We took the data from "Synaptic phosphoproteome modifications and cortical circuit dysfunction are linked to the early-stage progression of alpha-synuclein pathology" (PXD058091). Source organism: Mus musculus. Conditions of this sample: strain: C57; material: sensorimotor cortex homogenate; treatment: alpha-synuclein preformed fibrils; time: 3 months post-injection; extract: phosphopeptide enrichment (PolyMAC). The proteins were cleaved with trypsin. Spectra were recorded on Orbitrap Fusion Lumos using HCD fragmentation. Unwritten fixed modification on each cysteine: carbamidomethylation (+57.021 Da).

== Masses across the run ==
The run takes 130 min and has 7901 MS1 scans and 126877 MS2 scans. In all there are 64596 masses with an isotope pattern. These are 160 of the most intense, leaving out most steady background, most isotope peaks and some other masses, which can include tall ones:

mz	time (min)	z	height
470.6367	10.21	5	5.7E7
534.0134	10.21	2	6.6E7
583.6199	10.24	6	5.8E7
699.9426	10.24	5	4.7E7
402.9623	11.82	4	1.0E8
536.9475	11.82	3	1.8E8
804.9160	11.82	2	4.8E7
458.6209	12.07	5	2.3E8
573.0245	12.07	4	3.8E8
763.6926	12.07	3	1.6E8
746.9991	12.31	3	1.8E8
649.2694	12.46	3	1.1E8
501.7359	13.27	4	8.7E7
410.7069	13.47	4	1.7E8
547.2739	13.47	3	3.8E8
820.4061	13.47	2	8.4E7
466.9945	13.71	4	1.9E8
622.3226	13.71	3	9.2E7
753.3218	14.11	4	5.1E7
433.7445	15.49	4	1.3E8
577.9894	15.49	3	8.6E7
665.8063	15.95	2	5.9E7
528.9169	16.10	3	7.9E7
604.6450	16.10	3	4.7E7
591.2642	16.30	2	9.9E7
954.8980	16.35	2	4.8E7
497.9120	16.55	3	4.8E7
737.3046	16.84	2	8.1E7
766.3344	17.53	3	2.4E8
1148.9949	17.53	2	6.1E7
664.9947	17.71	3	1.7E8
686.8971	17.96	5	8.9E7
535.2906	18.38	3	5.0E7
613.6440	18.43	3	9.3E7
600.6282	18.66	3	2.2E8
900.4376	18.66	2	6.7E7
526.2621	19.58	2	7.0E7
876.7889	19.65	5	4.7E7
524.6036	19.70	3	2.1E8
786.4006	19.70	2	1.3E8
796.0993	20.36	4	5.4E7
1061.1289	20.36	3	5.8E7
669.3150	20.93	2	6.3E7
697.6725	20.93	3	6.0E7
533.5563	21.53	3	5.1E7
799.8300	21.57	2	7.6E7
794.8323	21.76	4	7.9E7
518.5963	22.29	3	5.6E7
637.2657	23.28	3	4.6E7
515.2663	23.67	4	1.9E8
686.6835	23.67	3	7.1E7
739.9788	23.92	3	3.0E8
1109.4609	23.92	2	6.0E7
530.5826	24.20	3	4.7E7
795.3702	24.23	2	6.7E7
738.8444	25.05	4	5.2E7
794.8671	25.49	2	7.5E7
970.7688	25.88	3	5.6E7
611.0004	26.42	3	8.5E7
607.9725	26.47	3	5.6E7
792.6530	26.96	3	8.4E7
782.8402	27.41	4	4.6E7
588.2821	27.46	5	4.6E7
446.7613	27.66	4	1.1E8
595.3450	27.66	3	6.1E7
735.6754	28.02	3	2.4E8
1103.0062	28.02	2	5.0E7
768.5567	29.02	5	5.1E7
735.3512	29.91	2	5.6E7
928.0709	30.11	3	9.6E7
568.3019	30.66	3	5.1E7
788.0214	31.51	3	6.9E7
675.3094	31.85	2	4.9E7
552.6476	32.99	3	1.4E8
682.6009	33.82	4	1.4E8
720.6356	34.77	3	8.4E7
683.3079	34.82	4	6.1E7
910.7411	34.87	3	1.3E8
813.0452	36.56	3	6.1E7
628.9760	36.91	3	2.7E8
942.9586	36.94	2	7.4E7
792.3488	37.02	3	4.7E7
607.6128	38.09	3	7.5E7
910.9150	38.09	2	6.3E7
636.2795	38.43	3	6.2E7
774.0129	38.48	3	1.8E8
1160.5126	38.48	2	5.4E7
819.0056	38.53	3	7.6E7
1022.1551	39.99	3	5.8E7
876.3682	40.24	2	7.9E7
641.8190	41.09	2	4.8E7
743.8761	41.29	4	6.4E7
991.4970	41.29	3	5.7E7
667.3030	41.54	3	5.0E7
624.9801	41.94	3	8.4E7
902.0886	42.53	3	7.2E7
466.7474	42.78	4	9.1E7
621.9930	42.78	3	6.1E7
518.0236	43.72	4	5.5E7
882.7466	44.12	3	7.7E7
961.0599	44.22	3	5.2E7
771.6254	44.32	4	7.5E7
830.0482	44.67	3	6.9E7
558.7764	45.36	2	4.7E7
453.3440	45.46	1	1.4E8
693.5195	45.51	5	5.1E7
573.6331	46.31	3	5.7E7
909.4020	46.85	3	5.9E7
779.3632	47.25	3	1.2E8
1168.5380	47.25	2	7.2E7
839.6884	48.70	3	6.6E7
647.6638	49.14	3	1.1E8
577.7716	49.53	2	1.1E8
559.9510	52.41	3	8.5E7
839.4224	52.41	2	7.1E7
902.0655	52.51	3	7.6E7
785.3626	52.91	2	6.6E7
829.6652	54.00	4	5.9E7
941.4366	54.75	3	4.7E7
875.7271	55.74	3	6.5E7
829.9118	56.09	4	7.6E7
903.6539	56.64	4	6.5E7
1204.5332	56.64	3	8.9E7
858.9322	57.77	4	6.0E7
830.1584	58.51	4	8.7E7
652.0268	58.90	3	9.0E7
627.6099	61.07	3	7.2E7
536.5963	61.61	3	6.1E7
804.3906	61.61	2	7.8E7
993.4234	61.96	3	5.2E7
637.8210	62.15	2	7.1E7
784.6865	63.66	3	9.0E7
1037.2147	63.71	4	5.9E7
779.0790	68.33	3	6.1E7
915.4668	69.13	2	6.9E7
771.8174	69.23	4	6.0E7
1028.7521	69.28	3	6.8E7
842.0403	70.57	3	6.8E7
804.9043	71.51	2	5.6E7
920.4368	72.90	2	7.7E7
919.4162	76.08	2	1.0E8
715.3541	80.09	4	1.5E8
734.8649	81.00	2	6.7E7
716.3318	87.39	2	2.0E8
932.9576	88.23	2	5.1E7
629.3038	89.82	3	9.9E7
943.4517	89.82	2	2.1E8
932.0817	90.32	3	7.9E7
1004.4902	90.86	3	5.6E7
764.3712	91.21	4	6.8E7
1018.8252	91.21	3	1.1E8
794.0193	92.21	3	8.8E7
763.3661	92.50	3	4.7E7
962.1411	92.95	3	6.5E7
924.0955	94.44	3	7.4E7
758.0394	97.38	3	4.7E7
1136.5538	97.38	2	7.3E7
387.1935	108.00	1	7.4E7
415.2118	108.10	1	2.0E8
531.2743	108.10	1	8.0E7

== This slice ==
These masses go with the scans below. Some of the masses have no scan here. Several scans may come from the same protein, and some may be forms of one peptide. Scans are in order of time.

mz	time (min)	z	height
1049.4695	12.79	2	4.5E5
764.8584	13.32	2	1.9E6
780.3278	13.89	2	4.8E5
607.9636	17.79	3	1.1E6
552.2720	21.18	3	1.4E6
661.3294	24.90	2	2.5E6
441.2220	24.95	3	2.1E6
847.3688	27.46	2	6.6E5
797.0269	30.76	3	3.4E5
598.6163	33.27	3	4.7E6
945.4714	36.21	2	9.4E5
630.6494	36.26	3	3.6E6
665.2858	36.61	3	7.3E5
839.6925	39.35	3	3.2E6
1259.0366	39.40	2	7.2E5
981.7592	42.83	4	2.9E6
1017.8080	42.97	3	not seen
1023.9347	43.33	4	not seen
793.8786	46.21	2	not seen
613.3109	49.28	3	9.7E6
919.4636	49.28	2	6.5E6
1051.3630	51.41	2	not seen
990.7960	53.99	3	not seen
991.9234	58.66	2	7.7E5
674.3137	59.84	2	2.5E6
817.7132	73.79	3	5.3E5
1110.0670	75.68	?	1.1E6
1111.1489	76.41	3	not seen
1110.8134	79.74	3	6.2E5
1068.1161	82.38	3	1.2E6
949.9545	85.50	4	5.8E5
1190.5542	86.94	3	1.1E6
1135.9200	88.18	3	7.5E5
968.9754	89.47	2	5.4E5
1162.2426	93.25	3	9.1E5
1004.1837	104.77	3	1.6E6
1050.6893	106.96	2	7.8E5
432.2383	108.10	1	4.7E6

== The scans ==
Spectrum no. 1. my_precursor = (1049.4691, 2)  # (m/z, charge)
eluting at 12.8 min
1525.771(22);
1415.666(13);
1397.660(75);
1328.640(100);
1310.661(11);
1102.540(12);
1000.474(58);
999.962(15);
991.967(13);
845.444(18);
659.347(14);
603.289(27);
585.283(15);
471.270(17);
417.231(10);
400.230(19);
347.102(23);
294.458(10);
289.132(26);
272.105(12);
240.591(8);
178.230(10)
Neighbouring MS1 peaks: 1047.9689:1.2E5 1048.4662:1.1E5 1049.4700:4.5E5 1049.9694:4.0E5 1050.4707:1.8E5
Ranked matches:
1. DACKKS[+79.9663]PEQESVSTAPQR (prob. 99%)
What each peak is: 400.230 is y3; 471.270 is y4; 659.347 is y6; 845.444 is y8; 1102.540 is y10; 1328.640 is y12; 991.967 is y17^2; 347.102 is b3; 603.289 is b5; 1397.660 is y13-98; 1525.771 is y14-98; 585.283 is b5-18; 1000.474 is parent-98^2; 289.132 is internal CK

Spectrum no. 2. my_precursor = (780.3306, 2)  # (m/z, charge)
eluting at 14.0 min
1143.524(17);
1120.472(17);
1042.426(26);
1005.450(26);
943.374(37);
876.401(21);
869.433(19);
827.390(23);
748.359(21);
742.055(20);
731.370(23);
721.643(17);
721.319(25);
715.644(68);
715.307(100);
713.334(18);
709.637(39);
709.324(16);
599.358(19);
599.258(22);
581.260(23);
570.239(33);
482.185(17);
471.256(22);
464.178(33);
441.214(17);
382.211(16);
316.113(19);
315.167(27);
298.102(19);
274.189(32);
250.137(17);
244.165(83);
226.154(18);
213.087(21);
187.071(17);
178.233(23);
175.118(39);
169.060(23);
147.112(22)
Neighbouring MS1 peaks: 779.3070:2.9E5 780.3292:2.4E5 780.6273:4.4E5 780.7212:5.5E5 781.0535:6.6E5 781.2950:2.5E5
Ranked matches:
1. EGETTVNTETSS[+79.9663]PK (prob. 75%)
2. EGETTVNTETS[+79.9663]SPK (prob. 15%)
3. EGETTVNTET[+79.9663]SSPK (prob. 5%)
What each peak is (best match): 147.112 is y1; 244.165 is y2; 943.374 is y8; 187.071 is b2; 316.113 is b3; 226.154 is y2-18; 169.060 is b2-18; 298.102 is b3-18; 599.258 is b6-18; 315.167 is internal TVN

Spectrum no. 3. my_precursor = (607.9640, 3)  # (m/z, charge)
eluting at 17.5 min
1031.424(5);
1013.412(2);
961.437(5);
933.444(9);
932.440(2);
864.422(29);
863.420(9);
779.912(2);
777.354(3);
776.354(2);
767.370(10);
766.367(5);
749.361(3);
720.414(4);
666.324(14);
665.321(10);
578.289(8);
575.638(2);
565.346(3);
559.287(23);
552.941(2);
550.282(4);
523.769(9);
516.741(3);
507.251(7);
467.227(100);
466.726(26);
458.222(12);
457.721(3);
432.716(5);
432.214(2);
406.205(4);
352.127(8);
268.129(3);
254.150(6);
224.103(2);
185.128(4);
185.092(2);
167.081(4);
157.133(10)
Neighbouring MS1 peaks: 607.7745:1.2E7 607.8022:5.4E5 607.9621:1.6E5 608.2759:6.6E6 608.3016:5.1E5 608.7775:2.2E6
Ranked matches:
1. KQCSSLQTAISDAEQR (prob. 55%)
What each peak is: 432.214 is y3; 933.444 is b8; 467.227 is b8^2; 559.287 is b10^2; 458.222 is b8-18^2; 550.282 is b10-18^2; 157.133 is internal AI-28; 185.128 is internal AI

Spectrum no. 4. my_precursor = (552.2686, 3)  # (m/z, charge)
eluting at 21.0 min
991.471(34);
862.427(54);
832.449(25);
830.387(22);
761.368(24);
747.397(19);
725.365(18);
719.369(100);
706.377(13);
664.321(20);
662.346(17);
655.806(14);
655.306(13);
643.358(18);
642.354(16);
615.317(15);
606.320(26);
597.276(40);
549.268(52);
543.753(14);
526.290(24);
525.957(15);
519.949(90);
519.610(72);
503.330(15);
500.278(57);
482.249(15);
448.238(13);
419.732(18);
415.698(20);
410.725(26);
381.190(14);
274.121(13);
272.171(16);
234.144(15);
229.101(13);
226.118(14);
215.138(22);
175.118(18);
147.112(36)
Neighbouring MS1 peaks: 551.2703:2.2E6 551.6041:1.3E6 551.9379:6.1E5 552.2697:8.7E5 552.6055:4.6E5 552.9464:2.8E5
Ranked matches:
1. RGQS[+79.9663]ADKLGLGTSER (prob. 99%)
What each peak is: 175.118 is y1; 549.268 is y5; 662.346 is y6; 719.369 is y7; 832.449 is y8; 482.249 is b5-98; 597.276 is b6-98; 725.365 is b7-98; 419.732 is b8-98^2; 448.238 is b9-98^2; 519.610 is parent-98^3; 519.949 is parent-98^3 13C

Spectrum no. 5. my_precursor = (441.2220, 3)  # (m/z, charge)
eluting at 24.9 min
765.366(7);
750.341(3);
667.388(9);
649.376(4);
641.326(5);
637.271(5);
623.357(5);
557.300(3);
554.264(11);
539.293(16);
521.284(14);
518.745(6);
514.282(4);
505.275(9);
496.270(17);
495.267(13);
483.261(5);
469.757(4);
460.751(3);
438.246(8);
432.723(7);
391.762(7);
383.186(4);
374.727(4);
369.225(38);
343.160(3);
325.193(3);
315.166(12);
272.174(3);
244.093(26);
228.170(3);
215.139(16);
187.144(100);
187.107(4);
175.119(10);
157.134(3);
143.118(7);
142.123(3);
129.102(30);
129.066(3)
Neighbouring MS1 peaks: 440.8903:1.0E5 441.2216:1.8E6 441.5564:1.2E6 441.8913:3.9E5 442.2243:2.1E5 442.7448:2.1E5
Ranked matches:
1. TLAGDVKTS[+79.9663]PPR (prob. 95%)
What each peak is: 175.119 is y1; 272.174 is y2; 369.225 is y3; 637.271 is y5; 765.366 is y6; 383.186 is y6^2; 432.723 is y7^2; 518.745 is y9^2; 554.264 is y10^2; 215.139 is b2; 438.246 is y4-98; 469.757 is y9-98^2; 505.275 is y10-98^2; 187.144 is a2; 129.066 is internal AG; 228.170 is internal VK; 244.093 is internal AGD; 343.160 is internal AGDV

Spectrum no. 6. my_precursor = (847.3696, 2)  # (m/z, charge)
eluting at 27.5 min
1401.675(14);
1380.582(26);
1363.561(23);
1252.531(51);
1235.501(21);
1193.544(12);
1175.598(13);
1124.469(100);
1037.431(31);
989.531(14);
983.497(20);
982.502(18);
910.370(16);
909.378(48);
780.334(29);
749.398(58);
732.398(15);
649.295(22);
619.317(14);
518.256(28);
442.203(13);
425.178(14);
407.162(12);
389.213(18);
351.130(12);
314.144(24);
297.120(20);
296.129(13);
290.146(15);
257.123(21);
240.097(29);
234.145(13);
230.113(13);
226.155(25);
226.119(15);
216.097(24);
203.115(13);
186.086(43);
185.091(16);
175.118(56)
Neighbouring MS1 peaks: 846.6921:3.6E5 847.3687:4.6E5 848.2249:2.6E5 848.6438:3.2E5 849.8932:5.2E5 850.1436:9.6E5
Ranked matches:
1. GAGQQQSQEMMEVDR (prob. 99%)
What each peak is: 175.118 is y1; 290.146 is y2; 389.213 is y3; 518.256 is y4; 649.295 is y5; 780.334 is y6; 909.378 is y7; 1037.431 is y8; 1124.469 is y9; 1252.531 is y10; 1380.582 is y11; 186.086 is b3; 314.144 is b4; 442.203 is b5; 1235.501 is y10-17; 1363.561 is y11-17; 297.120 is b4-17; 425.178 is b5-17; 216.097 is internal QS; 257.123 is internal QQ

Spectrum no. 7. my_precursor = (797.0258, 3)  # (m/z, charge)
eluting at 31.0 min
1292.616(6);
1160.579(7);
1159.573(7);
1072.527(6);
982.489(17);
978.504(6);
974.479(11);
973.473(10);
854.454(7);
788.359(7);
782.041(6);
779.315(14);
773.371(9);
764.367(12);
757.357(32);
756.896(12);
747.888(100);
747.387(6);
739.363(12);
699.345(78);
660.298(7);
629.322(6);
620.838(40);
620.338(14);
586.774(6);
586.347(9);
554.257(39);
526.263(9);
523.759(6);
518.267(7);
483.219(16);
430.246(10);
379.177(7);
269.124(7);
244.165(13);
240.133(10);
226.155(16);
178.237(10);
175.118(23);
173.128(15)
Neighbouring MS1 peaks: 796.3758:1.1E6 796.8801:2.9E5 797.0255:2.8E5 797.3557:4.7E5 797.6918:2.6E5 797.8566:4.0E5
Ranked matches:
1. RSSEPQLCPGNT[+79.9663]PKPPGESDR (prob. 35%)
2. RSS[+79.9663]EPQLCPGNTPKPPGESDR (prob. 15%)
3. RS[+79.9663]SEPQLCPGNTPKPPGESDR (prob. 10%)
What each peak is (best match): 175.118 is y1; 660.298 is y6; 757.357 is y7; 379.177 is y7^2; 982.489 is y9; 764.367 is parent-98^3

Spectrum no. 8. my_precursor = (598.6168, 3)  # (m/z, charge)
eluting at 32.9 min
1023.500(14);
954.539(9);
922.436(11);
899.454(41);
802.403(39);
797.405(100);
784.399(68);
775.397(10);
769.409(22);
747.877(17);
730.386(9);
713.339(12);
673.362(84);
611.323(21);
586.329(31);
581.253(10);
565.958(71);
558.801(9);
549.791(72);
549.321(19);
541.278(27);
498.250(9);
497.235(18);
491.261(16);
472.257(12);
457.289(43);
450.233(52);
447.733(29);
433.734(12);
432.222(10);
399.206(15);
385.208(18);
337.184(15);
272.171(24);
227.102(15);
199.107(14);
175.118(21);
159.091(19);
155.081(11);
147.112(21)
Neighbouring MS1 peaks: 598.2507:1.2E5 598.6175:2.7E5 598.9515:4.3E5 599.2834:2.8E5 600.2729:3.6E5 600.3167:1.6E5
Ranked matches:
1. GAGSRLS[+79.9663]WPESEGKPR (prob. 65%)
2. GAGS[+79.9663]RLSWPESEGKPR (prob. 30%)
What each peak is (best match): 175.118 is y1; 272.171 is y2; 457.289 is y4; 586.329 is y5; 673.362 is y6; 337.184 is y6^2; 802.403 is y7; 899.454 is y8; 450.233 is y8^2; 784.399 is y7-18; 611.323 is b7-98; 797.405 is b8-98; 399.206 is b8-98^2; 447.733 is b9-98^2; 1023.500 is b10-98; 565.958 is parent-98^3; 199.107 is internal PE-28; 227.102 is internal PE; 159.091 is Imm-W

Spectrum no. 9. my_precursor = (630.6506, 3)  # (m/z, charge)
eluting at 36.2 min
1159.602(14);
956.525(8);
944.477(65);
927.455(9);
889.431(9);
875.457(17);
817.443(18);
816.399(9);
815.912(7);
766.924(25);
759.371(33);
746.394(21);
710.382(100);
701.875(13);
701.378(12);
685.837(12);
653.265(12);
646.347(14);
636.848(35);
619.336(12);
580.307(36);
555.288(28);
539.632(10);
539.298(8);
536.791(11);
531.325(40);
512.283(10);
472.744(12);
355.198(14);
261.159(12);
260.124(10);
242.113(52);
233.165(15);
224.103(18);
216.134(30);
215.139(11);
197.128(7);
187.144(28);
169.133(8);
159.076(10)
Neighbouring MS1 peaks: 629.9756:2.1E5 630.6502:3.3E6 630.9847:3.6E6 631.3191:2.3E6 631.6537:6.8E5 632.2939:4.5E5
Ranked matches:
1. ASTIFLSKS[+79.9663]QTDVREK (prob. 95%)
What each peak is: 531.325 is y4; 646.347 is y5; 875.457 is y7; 685.837 is y11^2; 759.371 is y12^2; 815.912 is y13^2; 159.076 is b2; 260.124 is b3; 944.477 is y8-98; 472.744 is y8-98^2; 536.791 is y9-98^2; 1159.602 is y10-98; 580.307 is y10-98^2; 636.848 is y11-98^2; 710.382 is y12-98^2; 766.924 is y13-98^2; 817.443 is y14-98^2; 242.113 is b3-18; 355.198 is b4-18; 187.144 is internal TI-28; 197.128 is internal TI-18; 215.139 is internal TI; 216.134 is internal SK; 233.165 is internal IF-28; 261.159 is internal IF

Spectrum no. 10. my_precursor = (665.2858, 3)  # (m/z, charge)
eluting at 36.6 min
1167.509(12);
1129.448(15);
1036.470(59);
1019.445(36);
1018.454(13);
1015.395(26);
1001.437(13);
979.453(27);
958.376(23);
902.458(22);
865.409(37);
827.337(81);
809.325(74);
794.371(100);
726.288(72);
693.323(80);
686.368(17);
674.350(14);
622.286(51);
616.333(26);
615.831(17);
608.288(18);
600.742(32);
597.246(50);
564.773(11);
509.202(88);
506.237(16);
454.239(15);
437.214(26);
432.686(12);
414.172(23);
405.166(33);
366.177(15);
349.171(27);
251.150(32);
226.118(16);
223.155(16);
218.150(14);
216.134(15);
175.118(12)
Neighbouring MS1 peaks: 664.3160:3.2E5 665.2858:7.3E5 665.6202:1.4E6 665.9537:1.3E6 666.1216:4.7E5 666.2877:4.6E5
Ranked matches:
1. HLDACETMGNATAICSDK (prob. 99%)
What each peak is: 349.171 is y3; 509.202 is y4; 622.286 is y5; 693.323 is y6; 794.371 is y7; 865.409 is y8; 979.453 is y9; 1036.470 is y10; 1167.509 is y11; 251.150 is b2; 366.177 is b3; 437.214 is b4; 597.246 is b5; 726.288 is b6; 827.337 is b7; 414.172 is b7^2; 958.376 is b8; 1015.395 is b9; 1129.448 is b10; 600.742 is b11^2; 1018.454 is y10-18; 1019.445 is y10-17; 809.325 is b7-18; 405.166 is b7-18^2; 223.155 is a2

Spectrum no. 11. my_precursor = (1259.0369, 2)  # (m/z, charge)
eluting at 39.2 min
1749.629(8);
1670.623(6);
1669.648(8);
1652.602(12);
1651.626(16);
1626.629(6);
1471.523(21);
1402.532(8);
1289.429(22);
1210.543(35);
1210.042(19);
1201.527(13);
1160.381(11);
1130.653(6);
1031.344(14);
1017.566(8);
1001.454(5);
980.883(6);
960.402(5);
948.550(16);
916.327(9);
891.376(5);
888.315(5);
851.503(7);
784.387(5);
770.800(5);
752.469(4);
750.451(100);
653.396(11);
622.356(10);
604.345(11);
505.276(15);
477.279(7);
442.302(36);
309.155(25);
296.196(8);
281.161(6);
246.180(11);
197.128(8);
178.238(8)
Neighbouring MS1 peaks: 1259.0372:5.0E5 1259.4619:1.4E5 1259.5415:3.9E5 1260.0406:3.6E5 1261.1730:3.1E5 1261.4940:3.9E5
Ranked matches:
1. SNSQCDSHDEEIS[+79.9663]PTPPNPVVK (prob. 99%)
What each peak is: 246.180 is y2; 442.302 is y4; 653.396 is y6; 750.451 is y7; 851.503 is y8; 948.550 is y9; 916.327 is b8; 1031.344 is b9; 1160.381 is b10; 1289.429 is b11; 1402.532 is b12; 1017.566 is y10-98; 1130.653 is y11-98; 1471.523 is b13-98; 1669.648 is b15-98; 1749.629 is b15-18; 1210.042 is parent-98^2; 197.128 is internal PV; 296.196 is internal PVV; 309.155 is internal PPN; 505.276 is internal PPNPV; 604.345 is internal PPNPVV; 1210.543 is parent-98^2 13C

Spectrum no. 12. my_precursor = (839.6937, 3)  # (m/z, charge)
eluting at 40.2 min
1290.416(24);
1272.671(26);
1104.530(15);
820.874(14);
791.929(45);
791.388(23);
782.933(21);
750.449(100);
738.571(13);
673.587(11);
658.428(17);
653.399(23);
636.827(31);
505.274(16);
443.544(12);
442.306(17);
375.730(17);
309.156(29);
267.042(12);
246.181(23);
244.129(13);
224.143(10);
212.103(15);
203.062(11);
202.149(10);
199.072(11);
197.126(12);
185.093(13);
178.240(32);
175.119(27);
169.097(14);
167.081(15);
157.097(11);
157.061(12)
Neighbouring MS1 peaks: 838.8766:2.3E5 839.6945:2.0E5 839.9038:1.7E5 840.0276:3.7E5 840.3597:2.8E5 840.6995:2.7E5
Ranked matches:
1. SNSQCDSHDEEIS[+79.9663]PTPPNPVVK (prob. 40%)
2. S[+79.9663]NSQCDSHDEEISPTPPNPVVK (prob. 10%)
What each peak is (best match): 246.181 is y2; 442.306 is y4; 653.399 is y6; 750.449 is y7; 375.730 is y7^2; 309.156 is internal PPN; 505.274 is internal PPNPV

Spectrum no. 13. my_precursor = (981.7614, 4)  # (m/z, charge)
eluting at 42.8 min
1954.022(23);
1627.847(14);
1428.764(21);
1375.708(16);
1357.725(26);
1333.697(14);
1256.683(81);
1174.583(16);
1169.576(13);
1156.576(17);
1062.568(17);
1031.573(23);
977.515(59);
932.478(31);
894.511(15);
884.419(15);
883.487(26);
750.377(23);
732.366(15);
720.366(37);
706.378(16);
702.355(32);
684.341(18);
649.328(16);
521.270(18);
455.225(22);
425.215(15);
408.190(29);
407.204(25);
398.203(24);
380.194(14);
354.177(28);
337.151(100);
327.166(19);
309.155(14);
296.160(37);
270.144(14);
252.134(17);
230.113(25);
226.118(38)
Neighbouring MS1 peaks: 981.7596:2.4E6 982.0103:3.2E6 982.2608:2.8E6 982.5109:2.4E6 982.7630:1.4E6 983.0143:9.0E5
Ranked matches:
1. QPQAPPTPQQTPATQTQGLPTQAQATPQHQQQHLLK (prob. 90%)
What each peak is: 894.511 is y7; 1031.573 is y8; 1256.683 is y10; 1357.725 is y11; 1428.764 is y12; 1954.022 is y17; 977.515 is y17^2; 1062.568 is y19^2; 1375.708 is y25^2; 226.118 is b2; 354.177 is b3; 425.215 is b4; 720.366 is b7; 1174.583 is b11; 706.378 is y12-17^2; 337.151 is b3-17; 407.204 is b4-18; 408.190 is b4-17; 702.355 is b7-18; 1156.576 is b11-18; 230.113 is internal QT; 252.134 is internal TPA-18; 270.144 is internal TPA; 296.160 is internal PPT; 309.155 is internal TPQ-18; 327.166 is internal TPQ; 398.203 is internal QTPA; 455.225 is internal TPQQ; 521.270 is internal PPTPQ; 649.328 is internal PPTPQQ

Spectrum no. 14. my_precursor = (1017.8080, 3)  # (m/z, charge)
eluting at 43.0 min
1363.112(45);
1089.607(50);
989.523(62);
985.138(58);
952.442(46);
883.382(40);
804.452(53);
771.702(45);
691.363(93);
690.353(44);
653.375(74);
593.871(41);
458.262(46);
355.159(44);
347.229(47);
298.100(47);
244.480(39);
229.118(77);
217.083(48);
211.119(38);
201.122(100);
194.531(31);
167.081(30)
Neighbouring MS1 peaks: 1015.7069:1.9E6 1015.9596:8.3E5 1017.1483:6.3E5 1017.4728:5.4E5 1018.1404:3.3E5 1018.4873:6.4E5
Ranked matches:
1. VESEES[+79.9663]GDEEGKKHGGGGIVANLSEQSLK via the M+1 peak (prob. 35%)
2. VES[+79.9663]EESGDEEGKKHGGGGIVANLSEQSLK via the M+1 peak (prob. 25%)
What each peak is (best match): 347.229 is y3; 691.363 is y6; 804.452 is y7; 989.523 is y9; 229.118 is b2; 458.262 is y4-17; 201.122 is a2

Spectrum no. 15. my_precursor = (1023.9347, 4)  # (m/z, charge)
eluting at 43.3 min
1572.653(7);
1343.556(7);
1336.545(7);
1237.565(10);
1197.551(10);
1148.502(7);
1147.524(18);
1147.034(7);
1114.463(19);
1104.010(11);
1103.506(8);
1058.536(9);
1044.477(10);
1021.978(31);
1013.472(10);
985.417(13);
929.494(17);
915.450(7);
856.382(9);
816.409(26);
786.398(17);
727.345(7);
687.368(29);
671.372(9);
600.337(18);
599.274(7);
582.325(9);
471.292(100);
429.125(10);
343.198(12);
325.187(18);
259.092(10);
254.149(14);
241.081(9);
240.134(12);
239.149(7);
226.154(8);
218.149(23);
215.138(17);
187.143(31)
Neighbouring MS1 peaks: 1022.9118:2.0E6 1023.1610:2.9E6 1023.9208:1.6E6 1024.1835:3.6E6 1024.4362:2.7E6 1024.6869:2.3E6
Ranked matches:
1. TLQKEADEEDS[+79.9663]DEETSYPERSEQEEELESEPGVAK (prob. 95%)
What each peak is: 218.149 is y2; 687.368 is y7; 816.409 is y8; 929.494 is y9; 1058.536 is y10; 1021.978 is y18^2; 1103.506 is y19^2; 1147.034 is y20^2; 1197.551 is y21^2; 215.138 is b2; 343.198 is b3; 471.292 is b4; 600.337 is b5; 671.372 is b6; 786.398 is b7; 915.450 is b8; 1044.477 is b9; 1013.472 is y18-17^2; 325.187 is b3-18; 582.325 is b5-18; 1343.556 is b12-98; 187.143 is a2; 241.081 is internal EE-18; 254.149 is internal PGV; 259.092 is internal EE; 599.274 is internal PERSE; 1104.010 is y19^2 13C

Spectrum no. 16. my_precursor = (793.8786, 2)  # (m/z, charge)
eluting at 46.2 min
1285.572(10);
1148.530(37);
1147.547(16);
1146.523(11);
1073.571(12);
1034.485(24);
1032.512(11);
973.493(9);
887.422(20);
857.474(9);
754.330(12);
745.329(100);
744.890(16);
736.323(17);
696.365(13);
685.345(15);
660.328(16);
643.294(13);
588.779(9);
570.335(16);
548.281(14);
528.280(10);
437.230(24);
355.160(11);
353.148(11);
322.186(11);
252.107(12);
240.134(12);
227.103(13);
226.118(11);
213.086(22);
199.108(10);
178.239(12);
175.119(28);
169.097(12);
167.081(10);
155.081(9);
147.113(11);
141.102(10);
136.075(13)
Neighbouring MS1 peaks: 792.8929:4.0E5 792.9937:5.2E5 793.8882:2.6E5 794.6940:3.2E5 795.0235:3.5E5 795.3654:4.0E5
Ranked matches:
1. TSIHNFMAHPEFR (prob. 99%)
What each peak is: 175.119 is y1; 322.186 is y2; 548.281 is y4; 685.345 is y5; 887.422 is y7; 1034.485 is y8; 1148.530 is y9; 1285.572 is y10; 643.294 is y10^2

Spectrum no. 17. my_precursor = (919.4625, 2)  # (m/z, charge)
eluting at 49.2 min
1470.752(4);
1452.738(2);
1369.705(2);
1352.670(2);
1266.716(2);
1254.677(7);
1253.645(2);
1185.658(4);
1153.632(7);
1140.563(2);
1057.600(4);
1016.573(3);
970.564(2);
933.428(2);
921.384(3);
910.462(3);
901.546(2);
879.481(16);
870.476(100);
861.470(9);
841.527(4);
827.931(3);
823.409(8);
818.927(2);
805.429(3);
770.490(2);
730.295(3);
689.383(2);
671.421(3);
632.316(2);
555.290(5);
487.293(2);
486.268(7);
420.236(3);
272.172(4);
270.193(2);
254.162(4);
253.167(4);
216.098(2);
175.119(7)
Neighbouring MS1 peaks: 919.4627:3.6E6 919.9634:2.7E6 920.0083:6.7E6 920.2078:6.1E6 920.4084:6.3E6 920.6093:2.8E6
Ranked matches:
1. LRTDS[+79.9663]QSEAVAIQAIR (prob. 99%)
What each peak is: 175.119 is y1; 671.421 is y6; 770.490 is y7; 841.527 is y8; 970.564 is y9; 1057.600 is y10; 1185.658 is y11; 1352.670 is y12; 270.193 is b2; 486.268 is b4; 1254.677 is y12-98; 1369.705 is y13-98; 1470.752 is y14-98; 253.167 is b2-17; 555.290 is b5-98; 1140.563 is b11-98; 1253.645 is b12-98; 1452.738 is b14-98; 823.409 is b15-18^2; 870.476 is parent-98^2; 910.462 is parent-18^2; 216.098 is internal QS

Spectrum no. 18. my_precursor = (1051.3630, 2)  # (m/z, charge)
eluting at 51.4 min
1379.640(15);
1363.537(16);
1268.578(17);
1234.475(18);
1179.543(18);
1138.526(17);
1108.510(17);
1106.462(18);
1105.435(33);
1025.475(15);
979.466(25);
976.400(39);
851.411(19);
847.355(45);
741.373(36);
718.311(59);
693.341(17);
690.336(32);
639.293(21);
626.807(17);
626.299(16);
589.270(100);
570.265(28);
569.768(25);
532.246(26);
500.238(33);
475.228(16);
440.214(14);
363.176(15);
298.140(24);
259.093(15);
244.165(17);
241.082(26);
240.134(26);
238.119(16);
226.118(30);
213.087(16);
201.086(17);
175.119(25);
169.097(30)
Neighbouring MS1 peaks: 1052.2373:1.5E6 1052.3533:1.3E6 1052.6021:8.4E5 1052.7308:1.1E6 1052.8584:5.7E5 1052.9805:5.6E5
Ranked matches: no reliable match

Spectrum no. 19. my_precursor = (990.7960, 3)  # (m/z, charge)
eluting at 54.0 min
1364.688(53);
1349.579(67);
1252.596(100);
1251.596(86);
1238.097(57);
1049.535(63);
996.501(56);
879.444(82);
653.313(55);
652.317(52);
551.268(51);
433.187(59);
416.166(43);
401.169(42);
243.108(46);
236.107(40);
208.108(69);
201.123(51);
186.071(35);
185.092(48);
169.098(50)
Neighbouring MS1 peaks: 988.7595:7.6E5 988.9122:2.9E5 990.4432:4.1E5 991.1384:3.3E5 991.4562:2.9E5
Ranked matches:
1. QNSS[+79.9663]PPSSLNKNNSAIDSGINLTTDTSK (prob. 45%)
2. QNS[+79.9663]SPPSSLNKNNSAIDSGINLTTDTSK (prob. 10%)
3. QNSSPPS[+79.9663]SLNKNNSAIDSGINLTTDTSK (prob. 10%)
4. QNSSPPSS[+79.9663]LNKNNSAIDSGINLTTDTSK (prob. 10%)
What each peak is (best match): 551.268 is y5; 652.317 is y6; 879.444 is y8; 1049.535 is y10; 1251.596 is y12; 1364.688 is y13; 243.108 is b2; 433.187 is y4-17; 185.092 is internal PS; 201.123 is internal SL; 1252.596 is y12 13C

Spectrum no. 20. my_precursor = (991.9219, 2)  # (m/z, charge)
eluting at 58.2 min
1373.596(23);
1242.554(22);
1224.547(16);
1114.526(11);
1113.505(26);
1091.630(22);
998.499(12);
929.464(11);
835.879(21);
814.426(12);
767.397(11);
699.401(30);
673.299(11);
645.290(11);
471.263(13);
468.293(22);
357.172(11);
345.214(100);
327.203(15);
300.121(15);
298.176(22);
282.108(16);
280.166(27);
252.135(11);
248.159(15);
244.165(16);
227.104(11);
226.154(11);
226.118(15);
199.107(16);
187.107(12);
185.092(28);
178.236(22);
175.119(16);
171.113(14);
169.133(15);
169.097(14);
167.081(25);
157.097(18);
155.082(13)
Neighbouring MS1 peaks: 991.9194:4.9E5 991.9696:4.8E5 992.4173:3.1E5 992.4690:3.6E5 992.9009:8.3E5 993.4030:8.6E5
Ranked matches:
1. VDPSLMEDS[+79.9663]DDGPSLPTK (prob. 99%)
What each peak is: 248.159 is y2; 345.214 is y3; 699.401 is y7; 814.426 is y8; 327.203 is y3-18; 1113.505 is y11-98; 1242.554 is y12-98; 1373.596 is y13-98; 835.879 is y16-98^2; 187.107 is a2; 280.166 is internal PSL-18; 298.176 is internal PSL

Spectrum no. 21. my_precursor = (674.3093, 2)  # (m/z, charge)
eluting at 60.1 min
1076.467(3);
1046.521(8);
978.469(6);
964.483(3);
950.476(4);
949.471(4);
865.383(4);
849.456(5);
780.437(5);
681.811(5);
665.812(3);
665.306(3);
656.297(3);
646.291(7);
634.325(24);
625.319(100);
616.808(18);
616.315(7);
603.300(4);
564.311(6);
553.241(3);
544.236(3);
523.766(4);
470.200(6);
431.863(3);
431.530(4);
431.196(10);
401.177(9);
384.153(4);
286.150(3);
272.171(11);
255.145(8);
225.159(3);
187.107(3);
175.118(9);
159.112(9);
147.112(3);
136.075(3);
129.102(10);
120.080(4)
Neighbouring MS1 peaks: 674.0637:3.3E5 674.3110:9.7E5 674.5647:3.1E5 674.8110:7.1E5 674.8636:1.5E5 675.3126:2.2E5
Ranked matches:
1. REDS[+79.9663]FTFIPR (prob. 98%)
What each peak is: 175.118 is y1; 272.171 is y2; 780.437 is y6; 286.150 is b2; 401.177 is b3; 255.145 is y2-17; 849.456 is y7-98; 964.483 is y8-98; 384.153 is b3-17; 470.200 is b4-98; 865.383 is b7-98; 978.469 is b8-98; 625.319 is parent-98^2; 665.306 is parent-18^2; 120.080 is Imm-F; 665.812 is parent-18^2 13C

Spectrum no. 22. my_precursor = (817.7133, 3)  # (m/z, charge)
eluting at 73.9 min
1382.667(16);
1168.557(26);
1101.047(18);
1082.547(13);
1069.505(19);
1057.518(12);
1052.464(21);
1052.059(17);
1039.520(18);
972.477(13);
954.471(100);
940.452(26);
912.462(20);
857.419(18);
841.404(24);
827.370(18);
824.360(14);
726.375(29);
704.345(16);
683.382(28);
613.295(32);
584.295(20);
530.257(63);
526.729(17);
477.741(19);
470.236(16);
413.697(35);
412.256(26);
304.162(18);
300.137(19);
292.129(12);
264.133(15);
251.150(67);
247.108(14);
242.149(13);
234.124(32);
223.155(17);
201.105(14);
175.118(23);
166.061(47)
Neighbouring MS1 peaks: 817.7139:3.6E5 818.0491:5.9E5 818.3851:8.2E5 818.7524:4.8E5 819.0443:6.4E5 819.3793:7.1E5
Ranked matches:
1. QYGTISHGIVEVDPMLT[+79.9663]PEER (prob. 90%)
What each peak is: 175.118 is y1; 304.162 is y2; 530.257 is y4; 824.360 is y6; 1052.464 is y8; 526.729 is y8^2; 292.129 is b2; 613.295 is y5-98; 726.375 is y6-98; 857.419 is y7-98; 954.471 is y8-98; 477.741 is y8-98^2; 1069.505 is y9-98; 827.370 is b8-17; 413.697 is b8-18^2; 940.452 is b9-17; 470.236 is b9-18^2; 1039.520 is b10-17; 1168.557 is b11-17; 584.295 is b11-18^2; 1382.667 is b13-17; 912.462 is b17-98^2; 264.133 is a2

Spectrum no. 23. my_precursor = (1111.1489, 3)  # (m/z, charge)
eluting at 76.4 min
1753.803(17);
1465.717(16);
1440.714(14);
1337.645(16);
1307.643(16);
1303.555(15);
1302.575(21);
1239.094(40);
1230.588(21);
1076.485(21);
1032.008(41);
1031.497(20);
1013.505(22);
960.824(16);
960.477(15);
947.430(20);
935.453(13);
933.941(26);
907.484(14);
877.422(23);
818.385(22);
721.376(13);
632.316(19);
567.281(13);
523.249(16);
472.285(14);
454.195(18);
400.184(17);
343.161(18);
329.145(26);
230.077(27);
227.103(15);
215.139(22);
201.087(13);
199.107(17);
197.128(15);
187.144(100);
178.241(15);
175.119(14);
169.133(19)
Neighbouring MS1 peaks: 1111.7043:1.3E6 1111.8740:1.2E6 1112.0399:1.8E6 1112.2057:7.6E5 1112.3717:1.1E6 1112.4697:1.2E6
Ranked matches:
1. KISSESFSSLSSDYLETS[+79.9663]PEEEGECPLSR via the M+1 peak (prob. 15%)
2. KISS[+79.9663]ESFSSLSSDYLETSPEEEGECPLSR via the M+1 peak (prob. 15%)
3. KISSES[+79.9663]FSSLSSDYLETSPEEEGECPLSR via the M+1 peak (prob. 10%)
4. KIS[+79.9663]SESFSSLSSDYLETSPEEEGECPLSR via the M+1 peak (prob. 10%)
What each peak is (best match): 175.119 is y1; 472.285 is y4; 818.385 is y7; 947.430 is y8; 1076.485 is y9; 1302.575 is y11; 632.316 is b6; 935.453 is b9-18; 1337.645 is b13-18

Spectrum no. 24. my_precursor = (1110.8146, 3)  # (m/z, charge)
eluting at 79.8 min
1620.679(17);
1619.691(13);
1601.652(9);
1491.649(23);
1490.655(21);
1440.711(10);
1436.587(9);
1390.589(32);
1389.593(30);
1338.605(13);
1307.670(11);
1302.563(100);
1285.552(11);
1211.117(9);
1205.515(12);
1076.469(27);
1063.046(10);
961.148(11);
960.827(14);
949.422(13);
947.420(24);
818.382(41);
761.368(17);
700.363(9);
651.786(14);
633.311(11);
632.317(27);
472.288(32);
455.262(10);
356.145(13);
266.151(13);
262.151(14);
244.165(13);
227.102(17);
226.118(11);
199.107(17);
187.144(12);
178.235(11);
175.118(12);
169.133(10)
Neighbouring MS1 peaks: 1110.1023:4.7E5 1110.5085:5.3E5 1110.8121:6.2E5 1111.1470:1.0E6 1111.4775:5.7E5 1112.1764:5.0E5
Ranked matches:
1. KISS[+79.9663]ESFSSLSSDYLETSPEEEGECPLSR (prob. 15%)
2. KISSES[+79.9663]FSSLSSDYLETSPEEEGECPLSR (prob. 15%)
3. KIS[+79.9663]SESFSSLSSDYLETSPEEEGECPLSR (prob. 15%)
4. KISSESFS[+79.9663]SLSSDYLETSPEEEGECPLSR (prob. 10%)
What each peak is (best match): 175.118 is y1; 262.151 is y2; 472.288 is y4; 632.317 is y5; 761.368 is y6; 818.382 is y7; 947.420 is y8; 1076.469 is y9; 1205.515 is y10; 1302.563 is y11; 651.786 is y11^2; 1389.593 is y12; 1490.655 is y13; 1619.691 is y14; 1601.652 is y28^2; 1285.552 is b23^2; 455.262 is y4-17; 199.107 is internal PE-28; 227.102 is internal PE; 356.145 is internal PEE; 1390.589 is y12 13C; 1491.649 is y13 13C

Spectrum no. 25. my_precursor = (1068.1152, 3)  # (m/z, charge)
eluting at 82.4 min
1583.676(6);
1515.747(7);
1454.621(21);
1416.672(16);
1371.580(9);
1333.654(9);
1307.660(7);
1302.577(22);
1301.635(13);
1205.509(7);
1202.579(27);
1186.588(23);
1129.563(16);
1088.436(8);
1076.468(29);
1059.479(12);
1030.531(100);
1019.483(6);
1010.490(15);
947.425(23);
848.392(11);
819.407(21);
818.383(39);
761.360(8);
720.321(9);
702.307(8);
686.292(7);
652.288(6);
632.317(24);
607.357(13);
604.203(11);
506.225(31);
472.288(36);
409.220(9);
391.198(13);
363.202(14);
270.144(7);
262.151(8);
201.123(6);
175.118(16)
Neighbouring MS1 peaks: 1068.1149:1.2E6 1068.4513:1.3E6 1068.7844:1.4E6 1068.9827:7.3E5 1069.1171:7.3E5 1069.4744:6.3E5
Ranked matches:
1. ISSESFSSLSSDYLETS[+79.9663]PEEEGECPLSR (prob. 80%)
What each peak is: 175.118 is y1; 262.151 is y2; 472.288 is y4; 632.317 is y5; 761.360 is y6; 818.383 is y7; 947.425 is y8; 1076.468 is y9; 1205.509 is y10; 201.123 is b2; 1371.580 is y12-98; 686.292 is y12-98^2; 270.144 is b3-18; 720.321 is b7-18
Likely co-fragmented peptide: ELGDDCNFGPALGEVGEAMR, charge 2, m/z 1068.98; its peaks: 848.392 is y8; 1129.563 is y11; 1186.588 is y12; 1333.654 is y13

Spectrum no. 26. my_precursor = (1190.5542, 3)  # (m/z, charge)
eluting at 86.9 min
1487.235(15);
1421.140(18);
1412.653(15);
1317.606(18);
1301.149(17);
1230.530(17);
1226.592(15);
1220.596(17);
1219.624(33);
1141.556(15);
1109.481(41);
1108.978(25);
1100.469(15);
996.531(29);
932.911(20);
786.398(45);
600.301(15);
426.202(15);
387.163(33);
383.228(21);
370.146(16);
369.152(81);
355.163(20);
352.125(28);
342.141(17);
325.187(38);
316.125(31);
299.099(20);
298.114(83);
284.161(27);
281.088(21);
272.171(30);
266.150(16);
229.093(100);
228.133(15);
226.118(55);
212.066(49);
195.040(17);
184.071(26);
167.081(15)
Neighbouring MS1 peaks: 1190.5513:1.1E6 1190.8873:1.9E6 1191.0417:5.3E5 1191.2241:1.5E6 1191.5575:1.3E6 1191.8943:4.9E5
Ranked matches:
1. NNSAIDSGINLTTDTSKSATSSSPGS[+79.9663]PIHSLETSL (prob. 60%)
What each peak is: 786.398 is y7; 996.531 is y9; 1317.606 is y12; 229.093 is b2; 316.125 is b3; 387.163 is b4; 1219.624 is y12-98; 212.066 is b2-17; 298.114 is b3-18; 299.099 is b3-17; 369.152 is b4-18; 228.133 is internal IN

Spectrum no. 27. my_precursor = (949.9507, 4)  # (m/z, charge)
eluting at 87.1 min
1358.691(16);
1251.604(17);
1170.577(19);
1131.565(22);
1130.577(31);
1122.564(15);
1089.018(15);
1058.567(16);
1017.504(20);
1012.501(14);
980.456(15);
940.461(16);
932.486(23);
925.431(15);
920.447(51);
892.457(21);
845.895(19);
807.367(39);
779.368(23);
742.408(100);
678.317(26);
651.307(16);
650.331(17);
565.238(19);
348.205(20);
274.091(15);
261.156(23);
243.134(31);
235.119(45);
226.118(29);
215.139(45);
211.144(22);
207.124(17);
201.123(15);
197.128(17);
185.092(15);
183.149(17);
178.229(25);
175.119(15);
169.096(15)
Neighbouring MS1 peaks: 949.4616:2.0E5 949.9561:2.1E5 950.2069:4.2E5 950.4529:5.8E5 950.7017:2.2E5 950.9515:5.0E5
Ranked matches:
1. IEDSQPHIPLIDDTDLEEDAALKQNSS[+79.9663]PPSSLNK (prob. 70%)
2. IEDSQPHIPLIDDTDLEEDAALKQNS[+79.9663]SPPSSLNK (prob. 20%)
What each peak is (best match): 261.156 is y2; 742.408 is y7; 243.134 is b2; 807.367 is b7; 920.447 is b8; 1017.504 is b9; 1130.577 is b10; 1358.691 is b12; 1012.501 is y10-98; 779.368 is b14-17^2; 215.139 is a2; 892.457 is a8; 183.149 is internal IP-28; 185.092 is internal PS; 201.123 is internal SL; 207.124 is internal PH-28; 211.144 is internal IP; 226.118 is internal QP; 235.119 is internal PH; 348.205 is internal PHI

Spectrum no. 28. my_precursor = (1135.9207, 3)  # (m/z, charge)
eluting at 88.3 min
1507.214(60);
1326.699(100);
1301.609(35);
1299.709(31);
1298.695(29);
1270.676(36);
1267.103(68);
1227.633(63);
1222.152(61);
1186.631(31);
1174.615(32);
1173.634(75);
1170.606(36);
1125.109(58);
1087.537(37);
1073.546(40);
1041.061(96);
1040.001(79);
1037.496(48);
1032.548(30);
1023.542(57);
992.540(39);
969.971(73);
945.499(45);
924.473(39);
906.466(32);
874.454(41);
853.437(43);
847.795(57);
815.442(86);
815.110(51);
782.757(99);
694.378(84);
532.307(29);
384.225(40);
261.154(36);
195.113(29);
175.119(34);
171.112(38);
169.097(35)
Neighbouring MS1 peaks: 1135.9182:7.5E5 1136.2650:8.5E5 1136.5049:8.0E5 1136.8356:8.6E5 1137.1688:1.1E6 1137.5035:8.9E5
Ranked matches:
1. ILSDVTHSAVFGVPASKS[+79.9663]TQLLQAAAAEASLNK via the M+1 peak (prob. 35%)
2. ILSDVTHSAVFGVPAS[+79.9663]KSTQLLQAAAAEASLNK via the M+1 peak (prob. 30%)
3. ILSDVTHSAVFGVPASKST[+79.9663]QLLQAAAAEASLNK via the M+1 peak (prob. 25%)
What each peak is (best match): 261.154 is y2; 532.307 is y5; 874.454 is y9; 945.499 is y10; 1073.546 is y11; 1186.631 is y12; 1299.709 is y13; 853.437 is b8; 924.473 is b9; 1023.542 is b10; 1170.606 is b11; 1227.633 is b12; 1326.699 is b13; 906.466 is b9-18; 1298.695 is a13

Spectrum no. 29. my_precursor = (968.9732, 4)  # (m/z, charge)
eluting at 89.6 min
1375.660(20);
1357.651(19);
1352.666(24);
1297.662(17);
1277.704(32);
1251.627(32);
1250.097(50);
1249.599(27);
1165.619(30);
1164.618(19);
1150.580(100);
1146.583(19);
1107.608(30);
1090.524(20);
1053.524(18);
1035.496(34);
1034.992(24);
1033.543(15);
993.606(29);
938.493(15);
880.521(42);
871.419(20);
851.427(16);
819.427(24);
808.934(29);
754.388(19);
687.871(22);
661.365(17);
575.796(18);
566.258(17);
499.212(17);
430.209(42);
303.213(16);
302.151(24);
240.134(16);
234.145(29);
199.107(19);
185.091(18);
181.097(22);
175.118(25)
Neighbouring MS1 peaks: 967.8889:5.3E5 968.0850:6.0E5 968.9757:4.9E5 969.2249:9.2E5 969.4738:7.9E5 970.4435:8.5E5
Ranked matches:
1. LPEKLGGSAES[+79.9663]LIPGFQPTQGDAFTTPSFSAGTAEKR (prob. 50%)
2. LPEKLGGS[+79.9663]AESLIPGFQPTQGDAFTTPSFSAGTAEKR (prob. 40%)
What each peak is (best match): 175.118 is y1; 303.213 is y2; 661.365 is y6; 819.427 is y8; 1053.524 is y10; 1150.580 is y11; 575.796 is y11^2; 1251.627 is y12; 1352.666 is y13; 1034.992 is y20^2; 1249.599 is y24^2; 1375.660 is b13; 1090.524 is y21-17^2; 566.258 is b11-18^2; 1164.618 is b12-98; 1277.704 is b13-98; 1357.651 is b13-18; 181.097 is internal PT-18; 185.091 is internal PS; 199.107 is internal PT; 302.151 is internal PGF; 430.209 is internal PGFQ; 499.212 is internal PTQGD; 1035.496 is y20^2 13C; 1250.097 is y24^2 13C

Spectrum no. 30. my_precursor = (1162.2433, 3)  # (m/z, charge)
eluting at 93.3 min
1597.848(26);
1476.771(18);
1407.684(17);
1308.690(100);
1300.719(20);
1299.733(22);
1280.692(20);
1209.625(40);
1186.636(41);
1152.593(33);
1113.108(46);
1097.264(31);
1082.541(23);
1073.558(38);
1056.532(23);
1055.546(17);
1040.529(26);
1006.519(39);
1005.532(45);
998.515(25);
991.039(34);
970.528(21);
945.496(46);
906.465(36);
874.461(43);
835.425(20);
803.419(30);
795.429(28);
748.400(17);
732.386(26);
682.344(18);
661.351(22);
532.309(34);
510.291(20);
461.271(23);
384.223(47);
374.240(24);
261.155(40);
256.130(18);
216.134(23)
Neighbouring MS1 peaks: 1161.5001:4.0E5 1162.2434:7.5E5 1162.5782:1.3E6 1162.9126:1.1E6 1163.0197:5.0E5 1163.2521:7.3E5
Ranked matches:
1. ILS[+79.9663]DVTHSAVFGVPASKS[+79.9663]TQLLQAAAAEASLNK (prob. 40%)
2. ILS[+79.9663]DVTHSAVFGVPASKST[+79.9663]QLLQAAAAEASLNK (prob. 25%)
3. ILS[+79.9663]DVTHSAVFGVPAS[+79.9663]KSTQLLQAAAAEASLNK (prob. 10%)
4. ILSDVT[+79.9663]HSAVFGVPASKS[+79.9663]TQLLQAAAAEASLNK (prob. 5%)
What each peak is (best match): 261.155 is y2; 374.240 is y3; 461.271 is y4; 532.309 is y5; 661.351 is y6; 732.386 is y7; 803.419 is y8; 874.461 is y9; 945.496 is y10; 1073.558 is y11; 1186.636 is y12; 1299.733 is y13; 1055.546 is y11-18; 1056.532 is y11-17; 1597.848 is y16-98; 991.039 is y20-98^2; 510.291 is b5-98; 748.400 is b7-98; 835.425 is b8-98; 906.465 is b9-98; 1005.532 is b10-98; 1152.593 is b11-98; 1209.625 is b12-98; 1308.690 is b13-98; 1476.771 is b15-98; 216.134 is internal SK; 256.130 is internal PAS; 384.223 is internal PASK

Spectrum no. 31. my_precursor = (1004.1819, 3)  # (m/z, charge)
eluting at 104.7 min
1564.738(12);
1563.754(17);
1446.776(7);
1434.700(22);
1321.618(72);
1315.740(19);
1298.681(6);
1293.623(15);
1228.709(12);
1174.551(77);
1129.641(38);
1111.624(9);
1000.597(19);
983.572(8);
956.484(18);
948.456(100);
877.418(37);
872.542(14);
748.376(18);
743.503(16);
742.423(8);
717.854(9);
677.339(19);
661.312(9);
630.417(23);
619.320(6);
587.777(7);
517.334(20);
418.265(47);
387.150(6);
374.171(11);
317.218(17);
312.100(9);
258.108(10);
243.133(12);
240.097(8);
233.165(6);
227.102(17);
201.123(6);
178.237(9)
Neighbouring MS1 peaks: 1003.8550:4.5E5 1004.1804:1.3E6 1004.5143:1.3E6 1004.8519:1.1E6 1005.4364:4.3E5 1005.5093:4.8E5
Ranked matches: unknown

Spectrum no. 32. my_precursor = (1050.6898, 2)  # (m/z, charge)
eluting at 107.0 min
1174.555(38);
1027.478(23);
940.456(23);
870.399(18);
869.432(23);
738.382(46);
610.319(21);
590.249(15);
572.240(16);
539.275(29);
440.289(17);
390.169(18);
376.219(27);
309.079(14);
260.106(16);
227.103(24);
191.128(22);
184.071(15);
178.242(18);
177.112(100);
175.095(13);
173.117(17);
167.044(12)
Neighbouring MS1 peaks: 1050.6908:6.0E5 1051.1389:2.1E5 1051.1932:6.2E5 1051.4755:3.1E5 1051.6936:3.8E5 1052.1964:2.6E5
Ranked matches: unknown
A peptide near this m/z would explain some peaks: NNPEYSSFFGVMGASSAMVFSAMGAAYGTAK, charge 3, m/z 1050.81; its peaks: 376.219 is y4; 610.319 is y6; 738.382 is y8; 940.456 is y10; 1174.555 is y12

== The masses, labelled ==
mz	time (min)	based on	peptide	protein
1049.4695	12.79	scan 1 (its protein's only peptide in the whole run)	DACKKS[+79.9663]PEQESVSTAPQR	Spart (rests on one peptide)
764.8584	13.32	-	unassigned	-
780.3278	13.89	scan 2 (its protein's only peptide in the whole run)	EGETTVNTETSS[+79.9663]PK (site uncertain)	Wnk3 (rests on one peptide)
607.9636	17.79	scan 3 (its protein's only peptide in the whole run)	KQCSSLQTAISDAEQR (uncertain)	Krt75 (or a close relative), a contaminant, if the peptide is right (rests on one peptide)
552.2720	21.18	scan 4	RGQS[+79.9663]ADKLGLGTSER	Mast3
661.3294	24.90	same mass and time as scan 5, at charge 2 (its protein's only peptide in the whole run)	TLAGDVKTS[+79.9663]PPR	Aktip (rests on one peptide)
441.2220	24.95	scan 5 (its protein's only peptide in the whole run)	TLAGDVKTS[+79.9663]PPR	Aktip (rests on one peptide)
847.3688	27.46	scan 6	GAGQQQSQEMMEVDR	Ppp1r7
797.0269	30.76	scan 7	RSSEPQLCPGNT[+79.9663]PKPPGESDR (only a guess)	Sh2d3c, if the peptide is right
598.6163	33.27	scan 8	GAGSRLS[+79.9663]WPESEGKPR (site uncertain)	Agap2
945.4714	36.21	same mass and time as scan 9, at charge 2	ASTIFLSKS[+79.9663]QTDVREK	Ccny (or a close relative)
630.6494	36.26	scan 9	ASTIFLSKS[+79.9663]QTDVREK	Ccny (or a close relative)
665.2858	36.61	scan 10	HLDACETMGNATAICSDK	Atp2b2 (or a close relative)
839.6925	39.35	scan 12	SNSQCDSHDEEIS[+79.9663]PTPPNPVVK (only a guess)	Prkar1b, if the peptide is right
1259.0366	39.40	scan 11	SNSQCDSHDEEIS[+79.9663]PTPPNPVVK	Prkar1b
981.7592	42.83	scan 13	QPQAPPTPQQTPATQTQGLPTQAQATPQHQQQHLLK	Aak1
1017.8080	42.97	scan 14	VESEES[+79.9663]GDEEGKKHGGGGIVANLSEQSLK via the M+1 peak (only a guess)	Ppp1r7, if the peptide is right
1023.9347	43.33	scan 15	TLQKEADEEDS[+79.9663]DEETSYPERSEQEEELESEPGVAK	Mtres1
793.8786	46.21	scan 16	TSIHNFMAHPEFR	Atp2b2
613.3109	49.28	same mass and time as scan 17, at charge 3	LRTDS[+79.9663]QSEAVAIQAIR	Agap2
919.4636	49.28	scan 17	LRTDS[+79.9663]QSEAVAIQAIR	Agap2
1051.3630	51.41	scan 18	unassigned	-
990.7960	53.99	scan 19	QNSS[+79.9663]PPSSLNKNNSAIDSGINLTTDTSK (site uncertain)	Atp2b2
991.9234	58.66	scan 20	VDPSLMEDS[+79.9663]DDGPSLPTK	Rer1
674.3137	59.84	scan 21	REDS[+79.9663]FTFIPR	Gucy1a2
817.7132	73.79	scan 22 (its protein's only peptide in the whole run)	QYGTISHGIVEVDPMLT[+79.9663]PEER	Aplp2 (rests on one peptide)
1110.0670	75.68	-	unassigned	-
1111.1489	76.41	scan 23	KISSESFSSLSSDYLETS[+79.9663]PEEEGECPLSR via the M+1 peak (only a guess)	Gucy1a2, if the peptide is right
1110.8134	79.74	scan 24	KISS[+79.9663]ESFSSLSSDYLETSPEEEGECPLSR (only a guess)	Gucy1a2, if the peptide is right
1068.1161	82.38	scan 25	ISSESFSSLSSDYLETS[+79.9663]PEEEGECPLSR (uncertain)	Gucy1a2, if the peptide is right
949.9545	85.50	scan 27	IEDSQPHIPLIDDTDLEEDAALKQNSS[+79.9663]PPSSLNK (site uncertain)	Atp2b2
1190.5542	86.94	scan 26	NNSAIDSGINLTTDTSKSATSSSPGS[+79.9663]PIHSLETSL (uncertain)	Atp2b2, if the peptide is right
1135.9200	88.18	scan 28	ILSDVTHSAVFGVPASKS[+79.9663]TQLLQAAAAEASLNK via the M+1 peak (site uncertain)	Aak1
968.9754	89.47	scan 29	LPEKLGGSAES[+79.9663]LIPGFQPTQGDAFTTPSFSAGTAEKR (site uncertain)	Aak1
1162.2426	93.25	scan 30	ILS[+79.9663]DVTHSAVFGVPASKS[+79.9663]TQLLQAAAAEASLNK (only a guess)	Aak1, if the peptide is right
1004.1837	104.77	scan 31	unassigned	-
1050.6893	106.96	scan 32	unassigned	-
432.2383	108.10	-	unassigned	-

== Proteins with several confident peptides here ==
- Scans 8 and 17: 2 peptides of Arf-GAP with GTPase, ANK repeat and PH domain-containing protein 2 (Agap2, Q3UHD9). These scans cover residues 205-220 and 917-932 of its 1186 residues.
- Scans 10, 16, 19 and 27: 4 peptides of Plasma membrane calcium-transporting ATPase 2 (Atp2b2, Q9R0K7). These scans cover residues 438-455 and 1117-1180 of its 1198 residues. 1 of the peptides could also come from a close relative. Scan 26 may belong here too.
- Scans 13, 28 and 29: 3 peptides of AP2-associated protein kinase 1 (Aak1, Q3UHJ0). These scans cover residues 435-470, 633-665 and 722-758 of its 959 residues. Scan 30 may belong here too.